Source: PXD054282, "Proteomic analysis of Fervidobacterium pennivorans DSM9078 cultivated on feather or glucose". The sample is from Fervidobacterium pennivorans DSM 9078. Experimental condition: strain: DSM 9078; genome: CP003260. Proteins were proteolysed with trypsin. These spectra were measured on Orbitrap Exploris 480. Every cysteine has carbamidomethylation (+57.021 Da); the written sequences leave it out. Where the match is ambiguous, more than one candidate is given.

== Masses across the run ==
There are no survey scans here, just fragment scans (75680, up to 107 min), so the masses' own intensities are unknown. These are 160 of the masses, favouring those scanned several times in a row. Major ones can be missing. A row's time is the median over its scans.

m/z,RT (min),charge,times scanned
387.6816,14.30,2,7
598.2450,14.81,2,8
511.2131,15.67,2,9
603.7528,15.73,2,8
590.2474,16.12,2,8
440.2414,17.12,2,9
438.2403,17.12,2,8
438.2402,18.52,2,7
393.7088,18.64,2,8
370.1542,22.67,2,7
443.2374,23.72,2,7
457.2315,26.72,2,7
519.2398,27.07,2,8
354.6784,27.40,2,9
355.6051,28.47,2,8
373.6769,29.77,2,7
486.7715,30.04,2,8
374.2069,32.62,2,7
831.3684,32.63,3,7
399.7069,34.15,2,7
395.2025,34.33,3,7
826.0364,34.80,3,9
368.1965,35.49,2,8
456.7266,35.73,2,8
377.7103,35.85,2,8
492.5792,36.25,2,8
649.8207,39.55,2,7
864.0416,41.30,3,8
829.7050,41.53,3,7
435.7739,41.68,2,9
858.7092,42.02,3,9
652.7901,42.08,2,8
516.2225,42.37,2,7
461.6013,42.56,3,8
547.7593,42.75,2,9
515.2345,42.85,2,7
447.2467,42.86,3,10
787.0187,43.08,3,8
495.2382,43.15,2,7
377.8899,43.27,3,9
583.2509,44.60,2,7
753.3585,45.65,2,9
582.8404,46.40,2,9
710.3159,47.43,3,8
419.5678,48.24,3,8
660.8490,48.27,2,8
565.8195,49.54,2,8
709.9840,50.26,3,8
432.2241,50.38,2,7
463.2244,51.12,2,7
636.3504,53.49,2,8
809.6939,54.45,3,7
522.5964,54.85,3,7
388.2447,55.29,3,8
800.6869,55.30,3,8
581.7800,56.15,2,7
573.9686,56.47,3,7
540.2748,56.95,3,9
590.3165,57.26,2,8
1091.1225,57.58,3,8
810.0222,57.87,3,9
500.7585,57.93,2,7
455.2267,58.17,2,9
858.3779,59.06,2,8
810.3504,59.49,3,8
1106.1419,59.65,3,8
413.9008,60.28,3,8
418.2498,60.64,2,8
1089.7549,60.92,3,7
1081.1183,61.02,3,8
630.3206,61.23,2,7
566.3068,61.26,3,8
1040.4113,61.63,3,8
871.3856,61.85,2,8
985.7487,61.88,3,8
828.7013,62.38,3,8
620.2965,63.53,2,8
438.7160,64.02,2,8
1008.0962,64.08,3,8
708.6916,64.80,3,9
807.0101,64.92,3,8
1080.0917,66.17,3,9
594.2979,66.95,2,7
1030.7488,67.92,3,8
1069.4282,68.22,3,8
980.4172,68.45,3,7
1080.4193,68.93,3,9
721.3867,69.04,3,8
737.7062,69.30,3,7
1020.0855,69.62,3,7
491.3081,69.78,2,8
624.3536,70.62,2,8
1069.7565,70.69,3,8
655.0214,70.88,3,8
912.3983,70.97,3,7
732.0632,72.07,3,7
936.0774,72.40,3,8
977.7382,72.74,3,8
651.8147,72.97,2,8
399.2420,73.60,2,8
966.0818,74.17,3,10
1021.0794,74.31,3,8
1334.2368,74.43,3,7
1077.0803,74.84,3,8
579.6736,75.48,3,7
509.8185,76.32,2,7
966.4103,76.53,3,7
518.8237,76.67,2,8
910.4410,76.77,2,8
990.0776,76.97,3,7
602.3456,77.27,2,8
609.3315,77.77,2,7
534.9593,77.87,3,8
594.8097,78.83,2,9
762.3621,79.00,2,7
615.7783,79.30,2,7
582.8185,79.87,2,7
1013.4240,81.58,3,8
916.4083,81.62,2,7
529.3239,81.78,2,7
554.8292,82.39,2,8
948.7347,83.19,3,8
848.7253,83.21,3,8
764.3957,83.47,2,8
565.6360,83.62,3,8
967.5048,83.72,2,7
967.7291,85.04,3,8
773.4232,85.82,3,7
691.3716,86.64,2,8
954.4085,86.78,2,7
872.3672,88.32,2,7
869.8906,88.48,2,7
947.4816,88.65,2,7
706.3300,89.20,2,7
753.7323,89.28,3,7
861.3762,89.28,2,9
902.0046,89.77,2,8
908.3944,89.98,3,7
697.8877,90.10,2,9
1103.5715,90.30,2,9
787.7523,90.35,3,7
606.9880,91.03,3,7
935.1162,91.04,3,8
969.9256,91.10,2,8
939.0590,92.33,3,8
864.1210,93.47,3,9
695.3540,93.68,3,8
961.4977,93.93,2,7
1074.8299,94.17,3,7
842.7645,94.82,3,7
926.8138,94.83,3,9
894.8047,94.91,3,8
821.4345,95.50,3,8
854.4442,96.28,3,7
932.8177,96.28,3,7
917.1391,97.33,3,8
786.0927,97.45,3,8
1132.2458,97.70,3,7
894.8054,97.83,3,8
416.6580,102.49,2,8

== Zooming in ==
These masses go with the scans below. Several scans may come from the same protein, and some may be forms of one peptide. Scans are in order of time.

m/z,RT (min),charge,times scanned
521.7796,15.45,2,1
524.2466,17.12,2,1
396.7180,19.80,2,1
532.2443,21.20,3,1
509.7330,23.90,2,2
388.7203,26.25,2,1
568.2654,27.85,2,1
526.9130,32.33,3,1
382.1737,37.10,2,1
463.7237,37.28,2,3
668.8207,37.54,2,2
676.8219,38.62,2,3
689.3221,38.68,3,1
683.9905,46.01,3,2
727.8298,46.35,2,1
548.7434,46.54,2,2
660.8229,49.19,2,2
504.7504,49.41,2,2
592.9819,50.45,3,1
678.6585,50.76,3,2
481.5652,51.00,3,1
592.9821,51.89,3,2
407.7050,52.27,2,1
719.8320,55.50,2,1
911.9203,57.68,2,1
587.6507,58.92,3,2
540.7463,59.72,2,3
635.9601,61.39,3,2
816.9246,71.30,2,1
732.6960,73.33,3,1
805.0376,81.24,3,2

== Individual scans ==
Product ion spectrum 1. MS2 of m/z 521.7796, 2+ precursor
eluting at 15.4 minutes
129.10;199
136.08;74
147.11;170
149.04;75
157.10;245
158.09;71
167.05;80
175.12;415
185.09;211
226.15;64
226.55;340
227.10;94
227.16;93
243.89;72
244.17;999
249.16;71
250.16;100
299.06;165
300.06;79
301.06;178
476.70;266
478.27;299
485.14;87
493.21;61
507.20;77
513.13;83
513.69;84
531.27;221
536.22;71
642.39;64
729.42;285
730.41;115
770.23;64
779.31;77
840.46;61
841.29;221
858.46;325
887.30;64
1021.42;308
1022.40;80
Top hit: SPESLRPEK 0.90; or SPESLREPK 0.10
The order of two neighbouring residues is in doubt.
Protein: Ornithine carbamoyltransferase (argF, H9UC34)
Peak assignments (top candidate):
| m/z | ion |
|---|---|
| 858.46 | y7 |
| 478.27 | y8^2 |
| 729.42 | y6 |
| 157.10 | a2 |
| 185.09 | b2 |
| 129.10 | y1-H2O |
| 147.11 | y1 |
| 642.39 | y5 |
| 840.46 | y7-H2O |

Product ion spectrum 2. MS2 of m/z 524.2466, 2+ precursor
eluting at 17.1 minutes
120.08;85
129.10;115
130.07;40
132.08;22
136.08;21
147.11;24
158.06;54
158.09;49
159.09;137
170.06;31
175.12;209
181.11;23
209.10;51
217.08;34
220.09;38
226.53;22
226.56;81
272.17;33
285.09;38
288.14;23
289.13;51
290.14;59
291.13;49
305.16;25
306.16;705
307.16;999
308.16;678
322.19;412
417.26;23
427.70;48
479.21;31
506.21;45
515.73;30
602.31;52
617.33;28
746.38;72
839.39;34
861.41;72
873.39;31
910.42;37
Top hit: WDEAENRK 0.90
Protein: Ornithine carbamoyltransferase (argF, H9UC34)
Peak assignments:
| m/z | ion |
|---|---|
| 159.09 | imm. W |
| 129.10 | y1-H2O |
| 861.41 | y7 |
| 746.38 | y6 |
| 515.73 | p-NH3^2 |
| 617.33 | y5 |
| 147.11 | y1 |
| 417.26 | y3 |

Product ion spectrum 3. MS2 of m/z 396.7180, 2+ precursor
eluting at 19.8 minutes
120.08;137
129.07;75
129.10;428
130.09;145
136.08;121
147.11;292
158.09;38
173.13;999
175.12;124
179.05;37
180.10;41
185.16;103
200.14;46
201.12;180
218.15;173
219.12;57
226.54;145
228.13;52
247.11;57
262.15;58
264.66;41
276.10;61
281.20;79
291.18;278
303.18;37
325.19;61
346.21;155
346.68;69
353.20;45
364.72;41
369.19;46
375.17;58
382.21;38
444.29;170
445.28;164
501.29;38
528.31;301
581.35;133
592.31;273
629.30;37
Top hit: SLM(+15.99)VGAAK 0.99
Protein: Ornithine carbamoyltransferase (argF, H9UC34)
Peak assignments:
| m/z | ion |
|---|---|
| 173.13 | a2 |
| 129.10 | y1-H2O |
| 528.31 | y6-CH4SO |
| 147.11 | y1 |
| 592.31 | y6 |
| 201.12 | b2 |
| 218.15 | y2 |
| 445.28 | y5 |
| 130.09 | y1-NH3 |
| 129.07 | internal GA |
| 375.17 | internal M(+15.99)VGA |
| 219.12 | internal M(+15.99)V-CO |
| 247.11 | internal M(+15.99)V |
| 228.13 | internal VGA |
| 200.14 | y2-H2O |
| 353.20 | y7^2 |
| 364.72 | p-CH4SO^2 |

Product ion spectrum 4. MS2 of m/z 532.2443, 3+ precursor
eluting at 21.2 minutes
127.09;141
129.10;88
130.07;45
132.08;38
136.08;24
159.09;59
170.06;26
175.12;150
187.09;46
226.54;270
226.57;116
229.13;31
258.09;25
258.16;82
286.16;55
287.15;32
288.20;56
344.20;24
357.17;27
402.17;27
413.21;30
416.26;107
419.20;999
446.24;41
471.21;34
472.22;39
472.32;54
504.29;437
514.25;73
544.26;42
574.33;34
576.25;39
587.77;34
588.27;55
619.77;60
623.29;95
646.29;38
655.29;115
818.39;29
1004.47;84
Top hit: VWASM(+15.99)GEEDKAAER 0.98
Protein: Ornithine carbamoyltransferase (argF, H9UC34)
Peak assignments:
| m/z | ion |
|---|---|
| 175.12 | y1 |
| 655.29 | y12^2 |
| 623.29 | y12-CH4SO^2 |
| 1004.47 | y9 |
| 258.16 | a2 |
| 619.77 | y11^2 |
| 159.09 | imm. W |
| 286.16 | b2 |
| 544.26 | y10-CH4SO^2 |
| 446.24 | y4 |
| 576.25 | y10^2 |
| 646.29 | b12^2 |
| 574.33 | y5 |
| 587.77 | y11-CH4SO^2 |
| 818.39 | y7 |

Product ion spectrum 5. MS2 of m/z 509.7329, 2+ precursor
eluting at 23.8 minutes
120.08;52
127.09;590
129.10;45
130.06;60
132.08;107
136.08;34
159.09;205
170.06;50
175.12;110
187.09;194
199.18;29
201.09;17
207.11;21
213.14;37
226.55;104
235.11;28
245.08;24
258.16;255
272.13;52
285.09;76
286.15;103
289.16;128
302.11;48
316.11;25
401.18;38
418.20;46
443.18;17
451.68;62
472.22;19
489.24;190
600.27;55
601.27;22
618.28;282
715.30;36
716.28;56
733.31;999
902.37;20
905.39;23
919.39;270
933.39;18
Top hit: VWDEAENR 0.99
Protein: Ornithine carbamoyltransferase (argF, H9UC34)
Peak assignments:
| m/z | ion |
|---|---|
| 733.31 | y6 |
| 618.28 | y5 |
| 919.39 | y7 |
| 258.16 | a2 |
| 159.09 | imm. W |
| 489.24 | y4 |
| 289.16 | y2 |
| 175.12 | y1 |
| 286.15 | b2 |
| 451.68 | y7-NH3^2 |
| 716.28 | y6-NH3 |
| 600.27 | y5-H2O |
| 272.13 | y2-NH3 |
| 302.11 | internal WD |
| 418.20 | y3 |
| 401.18 | b3 |
| 715.30 | y6-H2O |
| 316.11 | internal DEA |
| 245.08 | internal DE |
| 472.22 | y4-NH3 |
| 201.09 | internal EA |

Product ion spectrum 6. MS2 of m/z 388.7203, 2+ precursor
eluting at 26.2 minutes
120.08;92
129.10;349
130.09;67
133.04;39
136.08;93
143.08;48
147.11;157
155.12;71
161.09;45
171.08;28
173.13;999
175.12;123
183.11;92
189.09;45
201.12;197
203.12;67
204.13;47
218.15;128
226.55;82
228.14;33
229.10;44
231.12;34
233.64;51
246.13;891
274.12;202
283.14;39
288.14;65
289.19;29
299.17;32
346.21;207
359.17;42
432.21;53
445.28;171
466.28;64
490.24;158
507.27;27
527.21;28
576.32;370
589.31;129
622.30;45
Compared with scan 3, the neutral mass is about 16.00 Da lighter. The peaks in common include that scan's b2, y1, y2 and y5. Moved by the same mass: scan 3's y6 to 576.32.
Top hit: SLMVGAAK 0.99
Protein: Ornithine carbamoyltransferase (argF, H9UC34)
Peak assignments:
| m/z | ion |
|---|---|
| 173.13 | a2 |
| 576.32 | y6 |
| 129.10 | y1-H2O |
| 346.21 | y4 |
| 201.12 | b2 |
| 445.28 | y5 |
| 147.11 | y1 |
| 218.15 | y2 |
| 183.11 | b2-H2O |
| 203.12 | internal MV-CO |
| 130.09 | y1-NH3 |
| 288.14 | internal MVG |
| 143.08 | internal AA |
| 359.17 | internal MVGA |
| 231.12 | internal MV |
| 299.17 | internal VGAA |
| 289.19 | y3 |

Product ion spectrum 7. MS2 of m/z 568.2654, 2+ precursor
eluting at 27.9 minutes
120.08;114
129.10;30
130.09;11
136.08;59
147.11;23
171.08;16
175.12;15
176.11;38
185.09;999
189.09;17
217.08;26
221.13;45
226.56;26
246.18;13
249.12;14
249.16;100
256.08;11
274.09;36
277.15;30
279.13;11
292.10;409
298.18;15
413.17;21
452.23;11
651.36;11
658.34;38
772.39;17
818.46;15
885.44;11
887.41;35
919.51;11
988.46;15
Top hit: FTDNPDEAVK 0.90
Protein: Ornithine carbamoyltransferase (argF, H9UC34)
Peak assignments:
| m/z | ion |
|---|---|
| 120.08 | imm. F |
| 221.13 | a2 |
| 658.34 | y6 |
| 887.41 | y8 |
| 129.10 | y1-H2O |
| 147.11 | y1 |
| 772.39 | y7 |
| 988.46 | y9 |
| 249.12 | b2 |
| 246.18 | y2 |
| 130.09 | y1-NH3 |

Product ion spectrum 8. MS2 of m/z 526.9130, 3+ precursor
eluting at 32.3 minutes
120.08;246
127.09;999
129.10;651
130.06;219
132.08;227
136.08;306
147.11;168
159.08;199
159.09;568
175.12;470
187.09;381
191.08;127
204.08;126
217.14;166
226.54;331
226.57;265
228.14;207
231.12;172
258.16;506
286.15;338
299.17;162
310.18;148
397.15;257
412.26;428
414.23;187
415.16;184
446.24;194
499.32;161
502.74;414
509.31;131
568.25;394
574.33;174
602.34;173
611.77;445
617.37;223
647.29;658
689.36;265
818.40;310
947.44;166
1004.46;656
Relative to scan 4, this peptide measures about 15.99 Da lighter. Recurring here: scan 4's b2, y1, y4, y5, y7 and y9. Shifted by that mass, divided by the ion's charge: scan 4's y10^2 to 568.25, y11^2 to 611.77, y12^2 to 647.29.
Top hit: VWASMGEEDKAAER 0.99
Protein: Ornithine carbamoyltransferase (argF, H9UC34)
Peak assignments:
| m/z | ion |
|---|---|
| 647.29 | y12^2 |
| 1004.46 | y9 |
| 159.09 | imm. W |
| 258.16 | a2 |
| 175.12 | y1 |
| 611.77 | y11^2 |
| 502.74 | y9^2 |
| 568.25 | y10^2 |
| 286.15 | b2 |
| 818.40 | y7 |
| 689.36 | y6 |
| 159.08 | internal AS |
| 446.24 | y4 |
| 574.33 | y5 |
| 947.44 | y8 |

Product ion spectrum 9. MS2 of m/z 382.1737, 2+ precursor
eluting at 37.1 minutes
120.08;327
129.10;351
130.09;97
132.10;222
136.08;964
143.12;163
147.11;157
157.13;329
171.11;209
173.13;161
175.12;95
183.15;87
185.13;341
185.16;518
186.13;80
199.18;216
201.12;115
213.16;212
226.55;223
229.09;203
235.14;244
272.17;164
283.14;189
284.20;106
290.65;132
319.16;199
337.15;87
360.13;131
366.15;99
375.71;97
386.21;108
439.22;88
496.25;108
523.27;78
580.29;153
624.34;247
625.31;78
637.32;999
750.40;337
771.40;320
Top hit: unknown

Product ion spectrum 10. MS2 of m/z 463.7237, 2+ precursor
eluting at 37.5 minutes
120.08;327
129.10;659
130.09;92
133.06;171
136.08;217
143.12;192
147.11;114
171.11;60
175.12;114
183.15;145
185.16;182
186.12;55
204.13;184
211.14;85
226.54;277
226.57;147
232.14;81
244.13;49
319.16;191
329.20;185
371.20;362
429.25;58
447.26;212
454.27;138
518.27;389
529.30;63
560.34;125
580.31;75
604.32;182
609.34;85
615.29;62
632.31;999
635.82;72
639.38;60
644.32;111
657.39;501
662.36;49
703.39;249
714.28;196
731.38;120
Top hit: LVFM(+31.99)GDGR 0.40
Protein: Ornithine carbamoyltransferase (argF, H9UC34), if the peptide is right
Peak assignments:
| m/z | ion |
|---|---|
| 120.08 | imm. F |
| 714.28 | y6 |
| 185.16 | a2 |
| 175.12 | y1 |
| 232.14 | y2 |

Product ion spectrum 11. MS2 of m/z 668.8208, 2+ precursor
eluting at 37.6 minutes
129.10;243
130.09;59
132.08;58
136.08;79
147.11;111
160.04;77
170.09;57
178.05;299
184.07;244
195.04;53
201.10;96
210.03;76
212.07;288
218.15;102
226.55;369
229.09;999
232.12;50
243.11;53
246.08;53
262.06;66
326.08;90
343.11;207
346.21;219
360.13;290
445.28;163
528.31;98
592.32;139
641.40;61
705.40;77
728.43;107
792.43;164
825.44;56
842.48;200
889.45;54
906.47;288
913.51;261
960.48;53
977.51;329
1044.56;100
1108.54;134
Compared with scan 3, the neutral mass is about 544.21 Da heavier. Recurring here: scan 3's y1, y2, y5 and y6.
Top hit: NNMANSLM(+15.99)VGAAK 0.99
Protein: Ornithine carbamoyltransferase (argF, H9UC34)
Peak assignments:
| m/z | ion |
|---|---|
| 229.09 | b2 |
| 977.51 | y10 |
| 360.13 | b3 |
| 906.47 | y9 |
| 212.07 | b2-NH3 |
| 913.51 | y10-CH4SO |
| 129.10 | y1-H2O |
| 346.21 | y4 |
| 343.11 | b3-NH3 |
| 792.43 | y8 |
| 445.28 | y5 |
| 592.32 | y6 |
| 1108.54 | y11 |
| 147.11 | y1 |
| 728.43 | y8-CH4SO |
| 218.15 | y2 |
| 1044.56 | y11-CH4SO |
| 528.31 | y6-CH4SO |
| 201.10 | a2 |
| 705.40 | y7 |
| 641.40 | y7-CH4SO |
| 130.09 | y1-NH3 |
| 889.45 | y9-NH3 |
| 960.48 | y10-NH3 |

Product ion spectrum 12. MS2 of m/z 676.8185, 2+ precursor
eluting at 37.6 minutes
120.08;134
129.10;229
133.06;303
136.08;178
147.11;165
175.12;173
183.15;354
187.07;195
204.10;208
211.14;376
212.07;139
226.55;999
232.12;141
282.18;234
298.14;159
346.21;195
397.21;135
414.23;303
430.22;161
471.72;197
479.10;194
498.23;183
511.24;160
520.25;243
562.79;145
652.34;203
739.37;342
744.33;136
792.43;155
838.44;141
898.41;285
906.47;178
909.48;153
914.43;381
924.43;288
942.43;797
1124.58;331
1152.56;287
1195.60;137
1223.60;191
Relative to scan 11, this peptide measures about 16.00 Da heavier. Recurring here: scan 11's y1, y4, y8 and y9.
Top hit: NNM(+15.99)ANSLM(+15.99)VGAAK 0.90
Protein: Ornithine carbamoyltransferase (argF, H9UC34)
Peak assignments:
| m/z | ion |
|---|---|
| 129.10 | y1-H2O |
| 346.21 | y4 |
| 906.47 | y9 |
| 147.11 | y1 |
| 792.43 | y8 |
| 212.07 | b2-NH3 |

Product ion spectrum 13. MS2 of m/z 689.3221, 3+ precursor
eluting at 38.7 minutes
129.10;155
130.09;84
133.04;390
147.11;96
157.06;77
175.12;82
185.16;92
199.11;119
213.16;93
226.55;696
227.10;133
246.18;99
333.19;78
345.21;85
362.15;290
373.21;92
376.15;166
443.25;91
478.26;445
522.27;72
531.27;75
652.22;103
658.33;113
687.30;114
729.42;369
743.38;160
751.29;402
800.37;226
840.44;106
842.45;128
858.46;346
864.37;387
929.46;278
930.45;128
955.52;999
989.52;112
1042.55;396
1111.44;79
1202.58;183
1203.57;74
Relative to scan 1, this peptide measures about 1023.40 Da heavier. Shared peaks include scan 1's y1, y6, y7 and y8^2.
Top hit: M(+15.99)GM(+15.99)HYVICSPESLRPEK 0.99
Protein: Ornithine carbamoyltransferase (argF, H9UC34)
Peak assignments:
| m/z | ion |
|---|---|
| 955.52 | y8 |
| 478.26 | y8^2 |
| 751.29 | b6 |
| 1042.55 | y9 |
| 133.04 | imm. C(cam) |
| 864.37 | b7 |
| 729.42 | y6 |
| 858.46 | y7 |
| 800.37 | b7-CH4SO |
| 1202.58 | y10 |
| 376.15 | b6^2 |
| 129.10 | y1-H2O |
| 227.10 | internal PE |
| 199.11 | internal PE-CO |
| 652.22 | b5 |
| 147.11 | y1 |
| 213.16 | internal VI |
| 185.16 | internal VI-CO |
| 373.21 | y3 |
| 130.09 | y1-NH3 |
| 1111.44 | b9 |

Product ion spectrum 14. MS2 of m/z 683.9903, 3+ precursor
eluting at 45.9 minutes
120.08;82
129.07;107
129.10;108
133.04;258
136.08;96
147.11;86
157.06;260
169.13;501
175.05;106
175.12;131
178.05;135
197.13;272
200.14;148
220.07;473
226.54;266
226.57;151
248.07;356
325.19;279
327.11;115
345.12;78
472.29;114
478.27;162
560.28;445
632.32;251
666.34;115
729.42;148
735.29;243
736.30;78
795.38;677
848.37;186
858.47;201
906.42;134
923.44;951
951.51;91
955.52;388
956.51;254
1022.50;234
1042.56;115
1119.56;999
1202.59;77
Top hit: MGM(+15.99)HYVICSPESLRPEK 0.45; or M(+15.99)GMHYVICSPESLRPEK 0.40
Too few site-determining ions to place the modification firmly.
Protein: Ornithine carbamoyltransferase (argF, H9UC34)
Peak assignments (top candidate):
| m/z | ion |
|---|---|
| 955.52 | y8 |
| 133.04 | imm. C(cam) |
| 735.29 | b6 |
| 858.47 | y7 |
| 848.37 | b7 |
| 478.27 | y8^2 |
| 729.42 | y6 |
| 1042.56 | y9 |
| 129.10 | y1-H2O |
| 136.08 | imm. Y |
| 147.11 | y1 |
| 1202.59 | y10 |

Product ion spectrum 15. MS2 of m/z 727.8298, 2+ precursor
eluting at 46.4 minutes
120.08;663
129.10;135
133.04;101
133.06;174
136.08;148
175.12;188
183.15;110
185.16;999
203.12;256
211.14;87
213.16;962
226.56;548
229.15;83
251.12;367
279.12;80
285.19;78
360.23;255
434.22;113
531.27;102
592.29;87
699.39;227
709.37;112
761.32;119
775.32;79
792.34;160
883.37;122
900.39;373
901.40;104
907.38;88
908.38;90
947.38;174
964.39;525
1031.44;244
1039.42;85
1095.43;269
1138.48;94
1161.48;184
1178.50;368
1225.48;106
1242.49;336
Top hit: LVFMGDGRNNM(+15.99)AN 0.99
Protein: Ornithine carbamoyltransferase (argF, H9UC34)
Peak assignments:
| m/z | ion |
|---|---|
| 185.16 | a2 |
| 213.16 | b2 |
| 120.08 | imm. F |
| 964.39 | y9 |
| 900.39 | y9-CH4SO |
| 1178.50 | y11-CH4SO |
| 251.12 | internal FM-CO |
| 1242.49 | y11 |
| 1095.43 | y10 |
| 360.23 | b3 |
| 1031.44 | y10-CH4SO |
| 133.06 | y1 |
| 947.38 | y9-NH3 |
| 792.34 | y7 |
| 1225.48 | y11-NH3 |
| 908.38 | y8+i |
| 907.38 | y8 |
| 279.12 | internal FM |
| 775.32 | y7-NH3 |

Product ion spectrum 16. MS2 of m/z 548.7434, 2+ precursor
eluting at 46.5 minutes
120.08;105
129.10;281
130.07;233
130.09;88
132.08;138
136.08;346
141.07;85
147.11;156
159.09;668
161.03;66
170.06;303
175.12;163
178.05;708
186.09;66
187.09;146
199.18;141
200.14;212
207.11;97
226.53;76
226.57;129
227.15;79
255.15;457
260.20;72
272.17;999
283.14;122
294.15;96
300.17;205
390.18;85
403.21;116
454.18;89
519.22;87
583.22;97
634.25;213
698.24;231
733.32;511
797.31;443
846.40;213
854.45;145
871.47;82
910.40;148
Top hit: WLVDECM(+15.99)K 0.99
Protein: Ornithine carbamoyltransferase (argF, H9UC34)
Peak assignments:
| m/z | ion |
|---|---|
| 272.17 | a2 |
| 159.09 | imm. W |
| 733.32 | y6-CH4SO |
| 797.31 | y6 |
| 129.10 | y1-H2O |
| 698.24 | y5 |
| 634.25 | y5-CH4SO |
| 846.40 | y7-CH4SO |
| 300.17 | b2 |
| 147.11 | y1 |
| 910.40 | y7 |
| 583.22 | y4 |
| 294.15 | y2 |
| 454.18 | y3 |
| 130.09 | y1-NH3 |
| 519.22 | y4-CH4SO |
| 390.18 | y3-CH4SO |

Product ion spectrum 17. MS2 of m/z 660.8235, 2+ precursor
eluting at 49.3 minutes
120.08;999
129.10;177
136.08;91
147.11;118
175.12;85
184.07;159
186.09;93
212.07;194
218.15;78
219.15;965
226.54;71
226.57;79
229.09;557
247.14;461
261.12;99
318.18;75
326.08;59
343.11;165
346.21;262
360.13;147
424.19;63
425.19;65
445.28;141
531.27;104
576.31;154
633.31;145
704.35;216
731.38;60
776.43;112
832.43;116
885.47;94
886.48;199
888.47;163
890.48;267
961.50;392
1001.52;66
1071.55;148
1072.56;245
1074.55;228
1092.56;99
Compared with scan 11, the neutral mass is about 15.99 Da lighter. Shared peaks include that scan's b2, b3, y1, y2, y4 and y5. Shifted by that mass: that scan's y6 to 576.31, y8 to 776.43, y9 to 890.48, y11 to 1092.56.
Top hit: NNMANSLMVGAAK 0.99
Protein: Ornithine carbamoyltransferase (argF, H9UC34)
Peak assignments:
| m/z | ion |
|---|---|
| 229.09 | b2 |
| 890.48 | y9 |
| 346.21 | y4 |
| 1074.55 | y11-H2O |
| 212.07 | b2-NH3 |
| 129.10 | y1-H2O |
| 343.11 | b3-NH3 |
| 576.31 | y6 |
| 360.13 | b3 |
| 445.28 | y5 |
| 147.11 | y1 |
| 776.43 | y8 |
| 1092.56 | y11 |
| 218.15 | y2 |

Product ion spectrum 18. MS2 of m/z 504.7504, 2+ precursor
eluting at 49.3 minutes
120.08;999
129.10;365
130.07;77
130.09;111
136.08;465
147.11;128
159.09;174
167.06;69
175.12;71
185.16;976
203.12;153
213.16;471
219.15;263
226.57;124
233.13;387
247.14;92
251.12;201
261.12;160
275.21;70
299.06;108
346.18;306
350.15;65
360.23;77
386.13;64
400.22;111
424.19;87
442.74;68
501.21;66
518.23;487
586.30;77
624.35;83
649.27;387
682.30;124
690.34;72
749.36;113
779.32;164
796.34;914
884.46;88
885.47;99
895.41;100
Against scan 15, this peptide measures about 446.16 Da lighter. Recurring here: scan 15's b2 and b3. Shifted by that mass: that scan's y7 to 346.18 (y3 here), y9 to 518.23 (y5 here), y10 to 649.27 (y6 here), y11 to 796.34 (y7 here).
Top hit: LVFMGDGRN 0.99
Protein: Ornithine carbamoyltransferase (argF, H9UC34)
Peak assignments:
| m/z | ion |
|---|---|
| 120.08 | imm. F |
| 185.16 | a2 |
| 796.34 | y7 |
| 518.23 | y5 |
| 213.16 | b2 |
| 649.27 | y6 |
| 346.18 | y3 |
| 219.15 | internal VF-CO |
| 779.32 | y7-NH3 |
| 895.41 | y8 |
| 247.14 | internal VF |
| 360.23 | b3 |
| 501.21 | y5-NH3 |

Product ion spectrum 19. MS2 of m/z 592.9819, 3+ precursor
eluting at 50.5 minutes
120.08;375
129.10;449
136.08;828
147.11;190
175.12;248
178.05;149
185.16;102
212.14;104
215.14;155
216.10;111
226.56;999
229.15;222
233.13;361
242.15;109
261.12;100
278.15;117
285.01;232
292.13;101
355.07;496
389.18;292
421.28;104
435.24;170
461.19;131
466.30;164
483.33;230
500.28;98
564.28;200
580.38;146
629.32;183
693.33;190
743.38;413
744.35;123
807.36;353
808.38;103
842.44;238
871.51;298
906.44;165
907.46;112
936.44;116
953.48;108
Top hit: KLLQPYQVNEELM(+15.99)R 0.99
Protein: Ornithine carbamoyltransferase (argF, H9UC34)
Peak assignments:
| m/z | ion |
|---|---|
| 136.08 | imm. Y |
| 871.51 | b7 |
| 389.18 | internal QPY |
| 175.12 | y1 |
| 842.44 | y7-CH4SO |
| 483.33 | b4 |
| 564.28 | y4 |
| 693.33 | y5 |
| 629.32 | y5-CH4SO |
| 435.24 | y3 |
| 906.44 | y7 |
| 466.30 | b4-NH3 |
| 580.38 | b5 |
| 500.28 | y4-CH4SO |

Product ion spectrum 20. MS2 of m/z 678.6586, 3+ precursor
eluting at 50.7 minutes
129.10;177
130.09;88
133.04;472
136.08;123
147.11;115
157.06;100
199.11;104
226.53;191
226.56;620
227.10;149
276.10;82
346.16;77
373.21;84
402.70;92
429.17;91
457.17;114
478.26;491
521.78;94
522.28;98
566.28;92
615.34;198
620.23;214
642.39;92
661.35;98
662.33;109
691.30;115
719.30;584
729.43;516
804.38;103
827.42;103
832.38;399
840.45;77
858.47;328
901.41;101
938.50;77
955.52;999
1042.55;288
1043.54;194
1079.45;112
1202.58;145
Against scan 13, the neutral mass is about 31.99 Da lighter. Shared peaks include that scan's y1, y3, y6, y7, y8, y8^2, y9 and y10. Shifted by that mass: that scan's b5 to 620.23, b6 to 719.30, b7 to 832.38, b9 to 1079.45.
Top hit: MGMHYVICSPESLRPEK 0.99
Protein: Ornithine carbamoyltransferase (argF, H9UC34)
Peak assignments:
| m/z | ion |
|---|---|
| 955.52 | y8 |
| 719.30 | b6 |
| 729.43 | y6 |
| 478.26 | y8^2 |
| 133.04 | imm. C(cam) |
| 832.38 | b7 |
| 858.47 | y7 |
| 1042.55 | y9 |
| 620.23 | b5 |
| 129.10 | y1-H2O |
| 227.10 | internal PE |
| 1202.58 | y10 |
| 136.08 | imm. Y |
| 147.11 | y1 |
| 691.30 | a6 |
| 457.17 | b4 |
| 1079.45 | b9 |
| 199.11 | internal PE-CO |
| 522.28 | y9^2+i |
| 521.78 | y9^2 |
| 642.39 | y5 |
| 429.17 | a4 |
| 130.09 | y1-NH3 |
| 373.21 | y3 |
| 840.45 | y7-H2O |
| 938.50 | y8-NH3 |

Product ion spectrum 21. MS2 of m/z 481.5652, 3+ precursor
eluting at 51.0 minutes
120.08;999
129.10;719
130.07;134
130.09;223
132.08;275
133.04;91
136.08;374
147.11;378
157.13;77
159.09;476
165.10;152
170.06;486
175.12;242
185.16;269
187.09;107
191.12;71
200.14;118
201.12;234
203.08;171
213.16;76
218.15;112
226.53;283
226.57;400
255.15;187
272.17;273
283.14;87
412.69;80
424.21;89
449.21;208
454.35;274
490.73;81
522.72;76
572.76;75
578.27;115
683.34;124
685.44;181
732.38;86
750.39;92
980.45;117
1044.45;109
Top hit: WLVDECM(+15.99)KFAK 0.90
Protein: Ornithine carbamoyltransferase (argF, H9UC34)
Peak assignments:
| m/z | ion |
|---|---|
| 120.08 | imm. F |
| 129.10 | y1-H2O |
| 159.09 | imm. W |
| 147.11 | y1 |
| 272.17 | a2 |
| 201.12 | y2-NH3 |
| 130.09 | y1-NH3 |
| 200.14 | y2-H2O |
| 980.45 | y8-CH4SO |
| 218.15 | y2 |
| 1044.45 | y8 |
| 133.04 | imm. C(cam) |
| 490.73 | y8-CH4SO^2 |
| 522.72 | y8^2 |

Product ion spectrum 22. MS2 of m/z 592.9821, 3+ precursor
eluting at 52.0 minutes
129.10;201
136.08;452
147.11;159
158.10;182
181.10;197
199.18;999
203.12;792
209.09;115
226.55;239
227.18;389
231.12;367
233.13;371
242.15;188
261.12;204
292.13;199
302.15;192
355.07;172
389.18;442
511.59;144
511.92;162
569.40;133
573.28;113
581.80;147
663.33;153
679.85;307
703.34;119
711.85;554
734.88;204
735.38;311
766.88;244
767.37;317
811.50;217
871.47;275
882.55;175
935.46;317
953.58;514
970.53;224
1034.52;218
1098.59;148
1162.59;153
Top hit: LLQPYQVNEELM(+15.99)RK 0.99
Protein: Ornithine carbamoyltransferase (argF, H9UC34)
Peak assignments:
| m/z | ion |
|---|---|
| 199.18 | a2 |
| 711.85 | y11^2 |
| 136.08 | imm. Y |
| 389.18 | internal QPY |
| 227.18 | b2 |
| 935.46 | y7 |
| 767.37 | y12-NH3^2 |
| 679.85 | y11-CH4SO^2 |
| 871.47 | y7-CH4SO |
| 766.88 | y12-H2O^2 |
| 970.53 | y8-CH4SO |
| 1034.52 | y8 |
| 129.10 | y1-H2O |
| 147.11 | y1 |
| 663.33 | y10^2 |
| 1162.59 | y9 |
| 1098.59 | y9-CH4SO |
| 581.80 | y9^2 |
| 703.34 | y11-NH3^2 |
| 573.28 | y9-NH3^2 |
Probable co-eluting peptide: MVAAGANPILVK (2+), giving b2 231.12, b3 302.15, y5 569.40, y8 811.50, y10 953.58

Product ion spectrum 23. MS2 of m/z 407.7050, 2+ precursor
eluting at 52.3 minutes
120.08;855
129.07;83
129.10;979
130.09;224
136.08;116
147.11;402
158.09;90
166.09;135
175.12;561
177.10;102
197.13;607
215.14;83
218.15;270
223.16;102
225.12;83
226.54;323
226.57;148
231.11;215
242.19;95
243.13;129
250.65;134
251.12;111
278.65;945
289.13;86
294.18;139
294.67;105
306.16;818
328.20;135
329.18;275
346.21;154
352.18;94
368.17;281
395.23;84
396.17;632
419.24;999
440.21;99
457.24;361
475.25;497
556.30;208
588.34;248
Top hit: unidentified

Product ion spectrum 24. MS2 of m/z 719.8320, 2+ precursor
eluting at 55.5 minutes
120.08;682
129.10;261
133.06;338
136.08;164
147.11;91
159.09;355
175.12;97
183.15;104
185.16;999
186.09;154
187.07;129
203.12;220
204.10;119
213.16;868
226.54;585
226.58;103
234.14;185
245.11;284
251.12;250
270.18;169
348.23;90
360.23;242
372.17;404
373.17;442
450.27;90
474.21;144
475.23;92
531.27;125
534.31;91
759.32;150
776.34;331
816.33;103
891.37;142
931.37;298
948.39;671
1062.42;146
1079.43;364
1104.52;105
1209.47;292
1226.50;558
Against scan 15, this peptide measures about 16.00 Da lighter. Recurring here: scan 15's b2, b3 and y1. Moved by the same mass: that scan's y7 to 776.34, y8 to 891.37, y9 to 948.39, y10 to 1079.43, y11 to 1226.50.
Top hit: LVFMGDGRNNMAN 0.99
Protein: Ornithine carbamoyltransferase (argF, H9UC34)
Peak assignments:
| m/z | ion |
|---|---|
| 185.16 | a2 |
| 213.16 | b2 |
| 120.08 | imm. F |
| 948.39 | y9 |
| 1226.50 | y11 |
| 1079.43 | y10 |
| 133.06 | y1 |
| 776.34 | y7 |
| 931.37 | y9-NH3 |
| 1209.47 | y11-NH3 |
| 360.23 | b3 |
| 186.09 | y2-H2O |
| 759.32 | y7-NH3 |
| 1062.42 | y10-NH3 |
| 891.37 | y8 |
| 187.07 | y2-NH3 |
| 204.10 | y2 |
| 1104.52 | b10 |

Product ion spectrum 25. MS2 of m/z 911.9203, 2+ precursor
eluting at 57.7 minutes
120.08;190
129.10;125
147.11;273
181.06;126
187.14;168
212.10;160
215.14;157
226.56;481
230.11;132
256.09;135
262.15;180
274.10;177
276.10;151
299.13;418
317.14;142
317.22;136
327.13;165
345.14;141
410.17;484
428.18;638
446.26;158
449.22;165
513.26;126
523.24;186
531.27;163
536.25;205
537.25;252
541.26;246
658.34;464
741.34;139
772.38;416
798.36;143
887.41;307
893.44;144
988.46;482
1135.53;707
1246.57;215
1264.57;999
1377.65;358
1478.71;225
Relative to scan 7, the neutral mass is about 687.31 Da heavier. Recurring here: that scan's y1, y6, y7, y8 and y9.
Top hit: ESGATIEFTDNPDEAVK 0.99
Protein: Ornithine carbamoyltransferase (argF, H9UC34)
Peak assignments:
| m/z | ion |
|---|---|
| 1264.57 | y11 |
| 1135.53 | y10 |
| 428.18 | b5-H2O |
| 988.46 | y9 |
| 658.34 | y6 |
| 772.38 | y7 |
| 1377.65 | y12 |
| 887.41 | y8 |
| 147.11 | y1 |
| 541.26 | b6-H2O |
| 1478.71 | y13 |
| 120.08 | imm. F |
| 274.10 | b3 |
| 187.14 | internal TI-CO |
| 327.13 | b4-H2O |
| 212.10 | internal NP |
| 446.26 | y4 |
| 215.14 | internal TI |
| 317.14 | a4 |
| 345.14 | b4 |
| 317.22 | y3 |
| 256.09 | b3-H2O |
| 230.11 | internal GAT |
| 129.10 | y1-H2O |

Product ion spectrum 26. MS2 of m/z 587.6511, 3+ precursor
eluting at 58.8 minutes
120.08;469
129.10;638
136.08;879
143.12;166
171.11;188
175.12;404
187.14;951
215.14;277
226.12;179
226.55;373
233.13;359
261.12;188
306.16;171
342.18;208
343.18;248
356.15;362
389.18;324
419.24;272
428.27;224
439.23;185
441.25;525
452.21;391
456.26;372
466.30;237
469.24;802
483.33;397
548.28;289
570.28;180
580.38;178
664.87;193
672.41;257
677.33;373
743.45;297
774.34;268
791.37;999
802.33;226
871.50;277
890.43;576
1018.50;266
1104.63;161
Compared with scan 19, the neutral mass is about 15.99 Da lighter. Shared peaks include that scan's b4, b5, b7 and y1. Moved by the same mass: scan 19's y3 to 419.24, y4 to 548.28, y5 to 677.33, y7 to 890.43.
Top hit: KLLQPYQVNEELMR 0.99
Protein: Ornithine carbamoyltransferase (argF, H9UC34)
Peak assignments:
| m/z | ion |
|---|---|
| 791.37 | y6 |
| 136.08 | imm. Y |
| 890.43 | y7 |
| 175.12 | y1 |
| 483.33 | b4 |
| 677.33 | y5 |
| 233.13 | internal PY-CO |
| 389.18 | internal QPY |
| 743.45 | b6 |
| 548.28 | y4 |
| 871.50 | b7 |
| 419.24 | y3 |
| 774.34 | y6-NH3 |
| 1018.50 | y8 |
| 466.30 | b4-NH3 |
| 342.18 | internal QVN |
| 261.12 | internal PY |
| 226.12 | internal QP |
| 580.38 | b5 |
| 306.16 | y2 |

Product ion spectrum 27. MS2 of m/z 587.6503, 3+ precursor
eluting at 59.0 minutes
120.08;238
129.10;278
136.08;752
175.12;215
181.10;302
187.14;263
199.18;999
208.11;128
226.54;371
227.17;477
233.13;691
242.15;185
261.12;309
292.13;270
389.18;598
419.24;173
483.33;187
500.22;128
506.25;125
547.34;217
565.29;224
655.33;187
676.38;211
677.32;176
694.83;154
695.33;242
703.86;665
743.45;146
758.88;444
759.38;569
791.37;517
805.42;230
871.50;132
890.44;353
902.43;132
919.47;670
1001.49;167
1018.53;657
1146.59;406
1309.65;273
Against scan 22, this peptide measures about 16.00 Da lighter. Shared peaks include that scan's b2. Shifted by that mass, divided by the ion's charge: scan 22's y7 to 919.47, y8 to 1018.53, y9 to 1146.59, y10^2 to 655.33, y11^2 to 703.86.
Top hit: LLQPYQVNEELMRK 0.99
Protein: Ornithine carbamoyltransferase (argF, H9UC34)
Peak assignments:
| m/z | ion |
|---|---|
| 199.18 | a2 |
| 136.08 | imm. Y |
| 233.13 | internal PY-CO |
| 919.47 | y7 |
| 703.86 | y11^2 |
| 1018.53 | y8 |
| 389.18 | internal QPY |
| 759.38 | y12-NH3^2 |
| 227.17 | b2 |
| 758.88 | y12-H2O^2 |
| 1146.59 | y9 |
| 261.12 | internal PY |
| 129.10 | y1-H2O |
| 1309.65 | y10 |
| 292.13 | internal YQ |
| 805.42 | y6 |
| 565.29 | y9-NH3^2 |
| 547.34 | y4 |
| 676.38 | y5 |
| 655.33 | y10^2 |
| 242.15 | internal LQ |
| 902.43 | y7-NH3 |

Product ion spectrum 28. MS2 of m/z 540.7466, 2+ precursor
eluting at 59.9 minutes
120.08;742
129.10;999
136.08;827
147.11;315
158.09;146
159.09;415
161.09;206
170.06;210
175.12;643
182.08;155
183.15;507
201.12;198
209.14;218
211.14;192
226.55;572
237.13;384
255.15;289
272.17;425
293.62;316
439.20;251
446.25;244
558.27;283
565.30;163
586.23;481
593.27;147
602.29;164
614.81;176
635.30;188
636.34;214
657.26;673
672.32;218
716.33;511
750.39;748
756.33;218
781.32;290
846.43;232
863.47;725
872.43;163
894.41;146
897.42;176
Relative to scan 16, the neutral mass is about 15.99 Da lighter. The peaks in common include that scan's y1. Moved by the same mass: that scan's y6 to 781.32, y7 to 894.41.
Top hit: WLVDECMK 0.90
Protein: Ornithine carbamoyltransferase (argF, H9UC34)
Peak assignments:
| m/z | ion |
|---|---|
| 129.10 | y1-H2O |
| 272.17 | a2 |
| 159.09 | imm. W |
| 147.11 | y1 |
| 781.32 | y6 |
| 439.20 | y7-NH3^2 |
| 894.41 | y7 |

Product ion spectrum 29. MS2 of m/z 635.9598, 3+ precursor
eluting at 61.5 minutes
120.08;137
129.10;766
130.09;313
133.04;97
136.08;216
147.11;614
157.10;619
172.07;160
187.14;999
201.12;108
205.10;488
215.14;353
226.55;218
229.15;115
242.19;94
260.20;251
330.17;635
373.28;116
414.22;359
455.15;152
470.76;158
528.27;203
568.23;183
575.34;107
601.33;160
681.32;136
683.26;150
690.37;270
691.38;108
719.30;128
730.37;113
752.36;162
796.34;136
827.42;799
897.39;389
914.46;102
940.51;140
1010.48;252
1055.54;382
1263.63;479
Compared with scan 20, this peptide measures about 128.10 Da lighter. Recurring here: that scan's b6. Shifted by that mass, divided by the ion's charge: that scan's y6 to 601.33 (y5 here), y7 to 730.37 (y6 here), y8 to 827.42 (y7 here), y8^2 to 414.22 (y7^2 here), y9 to 914.46 (y8 here).
Top hit: MGMHYVICSPESLRPE 0.90
Protein: Ornithine carbamoyltransferase (argF, H9UC34)
Peak assignments:
| m/z | ion |
|---|---|
| 827.42 | y7 |
| 414.22 | y7^2 |
| 136.08 | imm. Y |
| 601.33 | y5 |
| 719.30 | b6 |
| 730.37 | y6 |
| 914.46 | y8 |
| 133.04 | imm. C(cam) |

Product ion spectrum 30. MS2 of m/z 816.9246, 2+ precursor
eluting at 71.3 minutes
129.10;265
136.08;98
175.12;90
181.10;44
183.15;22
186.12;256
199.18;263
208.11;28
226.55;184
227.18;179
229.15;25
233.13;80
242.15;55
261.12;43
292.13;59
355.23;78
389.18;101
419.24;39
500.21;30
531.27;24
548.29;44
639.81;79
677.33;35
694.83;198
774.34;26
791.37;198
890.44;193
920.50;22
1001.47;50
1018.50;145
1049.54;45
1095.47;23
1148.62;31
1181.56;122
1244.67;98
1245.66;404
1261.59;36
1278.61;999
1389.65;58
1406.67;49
Relative to scan 27, this peptide measures about 128.09 Da lighter. Recurring here: scan 27's b2. Shifted by that mass: scan 27's y4 to 419.24 (y3 here), y5 to 548.29 (y4 here), y6 to 677.33 (y5 here), y7 to 791.37 (y6 here), y8 to 890.44 (y7 here).
Top hit: LLQPYQVNEELMR 0.99
Protein: Ornithine carbamoyltransferase (argF, H9UC34)
Peak assignments:
| m/z | ion |
|---|---|
| 1278.61 | y10 |
| 199.18 | a2 |
| 694.83 | y11-H2O^2 |
| 791.37 | y6 |
| 890.44 | y7 |
| 227.18 | b2 |
| 1018.50 | y8 |
| 1181.56 | y9 |
| 389.18 | internal QPY |
| 136.08 | imm. Y |
| 175.12 | y1 |
| 233.13 | internal PY-CO |
| 639.81 | y10^2 |
| 355.23 | b3 |
| 292.13 | internal YQ |
| 1389.65 | y11-NH3 |
| 242.15 | internal LQ |
| 1001.47 | y8-NH3 |
| 1406.67 | y11 |
| 548.29 | y4 |
| 261.12 | internal PY |
| 419.24 | y3 |
| 1261.59 | y10-NH3 |
| 677.33 | y5 |
| 774.34 | y6-NH3 |

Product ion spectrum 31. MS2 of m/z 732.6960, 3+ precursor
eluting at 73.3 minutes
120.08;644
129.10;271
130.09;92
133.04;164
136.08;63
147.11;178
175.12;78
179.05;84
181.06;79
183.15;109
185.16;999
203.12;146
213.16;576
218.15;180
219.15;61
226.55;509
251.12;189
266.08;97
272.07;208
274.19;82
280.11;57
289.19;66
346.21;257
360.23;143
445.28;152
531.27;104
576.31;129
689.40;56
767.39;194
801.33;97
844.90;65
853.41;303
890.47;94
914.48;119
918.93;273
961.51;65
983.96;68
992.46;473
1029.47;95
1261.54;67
Compared with scan 24, this peptide measures about 757.42 Da heavier. The peaks in common include that scan's b2 and b3. Shifted by that mass: scan 24's y1 to 890.47 (y9 here), y2 to 961.51 (y10 here).
Top hit: LVFMGDGRNNMANSLMVGAAK 0.99
Protein: Ornithine carbamoyltransferase (argF, H9UC34)
Peak assignments:
| m/z | ion |
|---|---|
| 185.16 | a2 |
| 120.08 | imm. F |
| 213.16 | b2 |
| 992.46 | y19^2 |
| 853.41 | y17^2 |
| 918.93 | y18^2 |
| 129.10 | y1-H2O |
| 346.21 | y4 |
| 767.39 | y15^2 |
| 218.15 | y2 |
| 147.11 | y1 |
| 445.28 | y5 |
| 360.23 | b3 |
| 576.31 | y6 |
| 890.47 | y9 |
| 130.09 | y1-NH3 |
| 983.96 | y19-NH3^2 |
| 289.19 | y3 |
| 844.90 | y17-NH3^2 |
| 961.51 | y10 |
| 689.40 | y7 |

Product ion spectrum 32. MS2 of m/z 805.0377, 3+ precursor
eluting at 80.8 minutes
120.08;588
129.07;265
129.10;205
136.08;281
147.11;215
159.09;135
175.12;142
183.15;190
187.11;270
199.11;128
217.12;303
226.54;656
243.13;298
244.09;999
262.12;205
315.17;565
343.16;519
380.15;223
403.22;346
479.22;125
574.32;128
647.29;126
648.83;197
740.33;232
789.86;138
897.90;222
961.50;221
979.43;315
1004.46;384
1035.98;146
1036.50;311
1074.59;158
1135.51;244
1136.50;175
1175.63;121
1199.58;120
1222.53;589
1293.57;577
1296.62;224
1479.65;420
Against scan 8, the neutral mass is about 834.37 Da heavier. Recurring here: that scan's y1, y5, y9 and y12^2.
Top hit: GADVIYTDVWASMGEEDKAAER 0.99
Protein: Ornithine carbamoyltransferase (argF, H9UC34)
Peak assignments:
| m/z | ion |
|---|---|
| 244.09 | b3 |
| 1222.53 | y11 |
| 1293.57 | y12 |
| 315.17 | a4 |
| 343.16 | b4 |
| 1479.65 | y13 |
| 1004.46 | y9 |
| 979.43 | y17^2 |
| 136.08 | imm. Y |
| 129.07 | b2 |
| 1135.51 | y10 |
| 740.33 | y13^2 |
| 380.15 | internal YTD |
| 897.90 | y16^2 |
| 1035.98 | y18^2 |
| 175.12 | y1 |
| 789.86 | y14^2 |
| 159.09 | imm. W |
| 574.32 | y5 |
| 647.29 | y12^2 |
| 479.22 | internal YTDV |

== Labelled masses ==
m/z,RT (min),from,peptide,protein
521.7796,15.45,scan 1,SPESLRPEK,argF
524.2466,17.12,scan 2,WDEAENRK,argF
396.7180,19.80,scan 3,SLM(+15.99)VGAAK,argF
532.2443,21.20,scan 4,VWASM(+15.99)GEEDKAAER,argF
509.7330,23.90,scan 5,VWDEAENR,argF
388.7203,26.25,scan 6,SLMVGAAK,argF
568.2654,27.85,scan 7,FTDNPDEAVK,argF
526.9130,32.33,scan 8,VWASMGEEDKAAER,argF
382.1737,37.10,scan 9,unlabelled,-
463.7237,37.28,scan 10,LVFM(+31.99)GDGR (only a guess),"argF, if the peptide is right"
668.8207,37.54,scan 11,NNMANSLM(+15.99)VGAAK,argF
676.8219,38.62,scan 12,NNM(+15.99)ANSLM(+15.99)VGAAK,argF
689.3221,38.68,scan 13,M(+15.99)GM(+15.99)HYVICSPESLRPEK,argF
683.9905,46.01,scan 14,MGM(+15.99)HYVICSPESLRPEK (site uncertain),argF
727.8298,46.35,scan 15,LVFMGDGRNNM(+15.99)AN,argF
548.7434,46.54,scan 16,WLVDECM(+15.99)K,argF
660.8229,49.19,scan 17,NNMANSLMVGAAK,argF
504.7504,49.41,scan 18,LVFMGDGRN,argF
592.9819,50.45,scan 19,KLLQPYQVNEELM(+15.99)R,argF
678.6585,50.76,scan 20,MGMHYVICSPESLRPEK,argF
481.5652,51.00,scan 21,WLVDECM(+15.99)KFAK,argF
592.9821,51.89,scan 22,LLQPYQVNEELM(+15.99)RK,argF
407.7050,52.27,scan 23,unlabelled,-
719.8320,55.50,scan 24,LVFMGDGRNNMAN,argF
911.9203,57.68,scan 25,ESGATIEFTDNPDEAVK,argF
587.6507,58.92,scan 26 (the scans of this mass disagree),KLLQPYQVNEELMR,argF
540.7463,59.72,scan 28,WLVDECMK,argF
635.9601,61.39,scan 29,MGMHYVICSPESLRPE,argF
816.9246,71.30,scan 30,LLQPYQVNEELMR,argF
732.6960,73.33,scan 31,LVFMGDGRNNMANSLMVGAAK,argF
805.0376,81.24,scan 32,GADVIYTDVWASMGEEDKAAER,argF

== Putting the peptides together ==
- Scans 1, 2, 3, 4, 5, 6, 7, 8, 11, 12, 13, 14, 15, 16, 17, 18, 19, 20, 21, 22, 24, 25, 26, 27, 28, 29, 30, 31 and 32: 19 peptides of Ornithine carbamoyltransferase (argF, H9UC34). These scans cover residues 158-245, 247-261 and 293-301 of its 313 residues. Scan 10 may belong here too.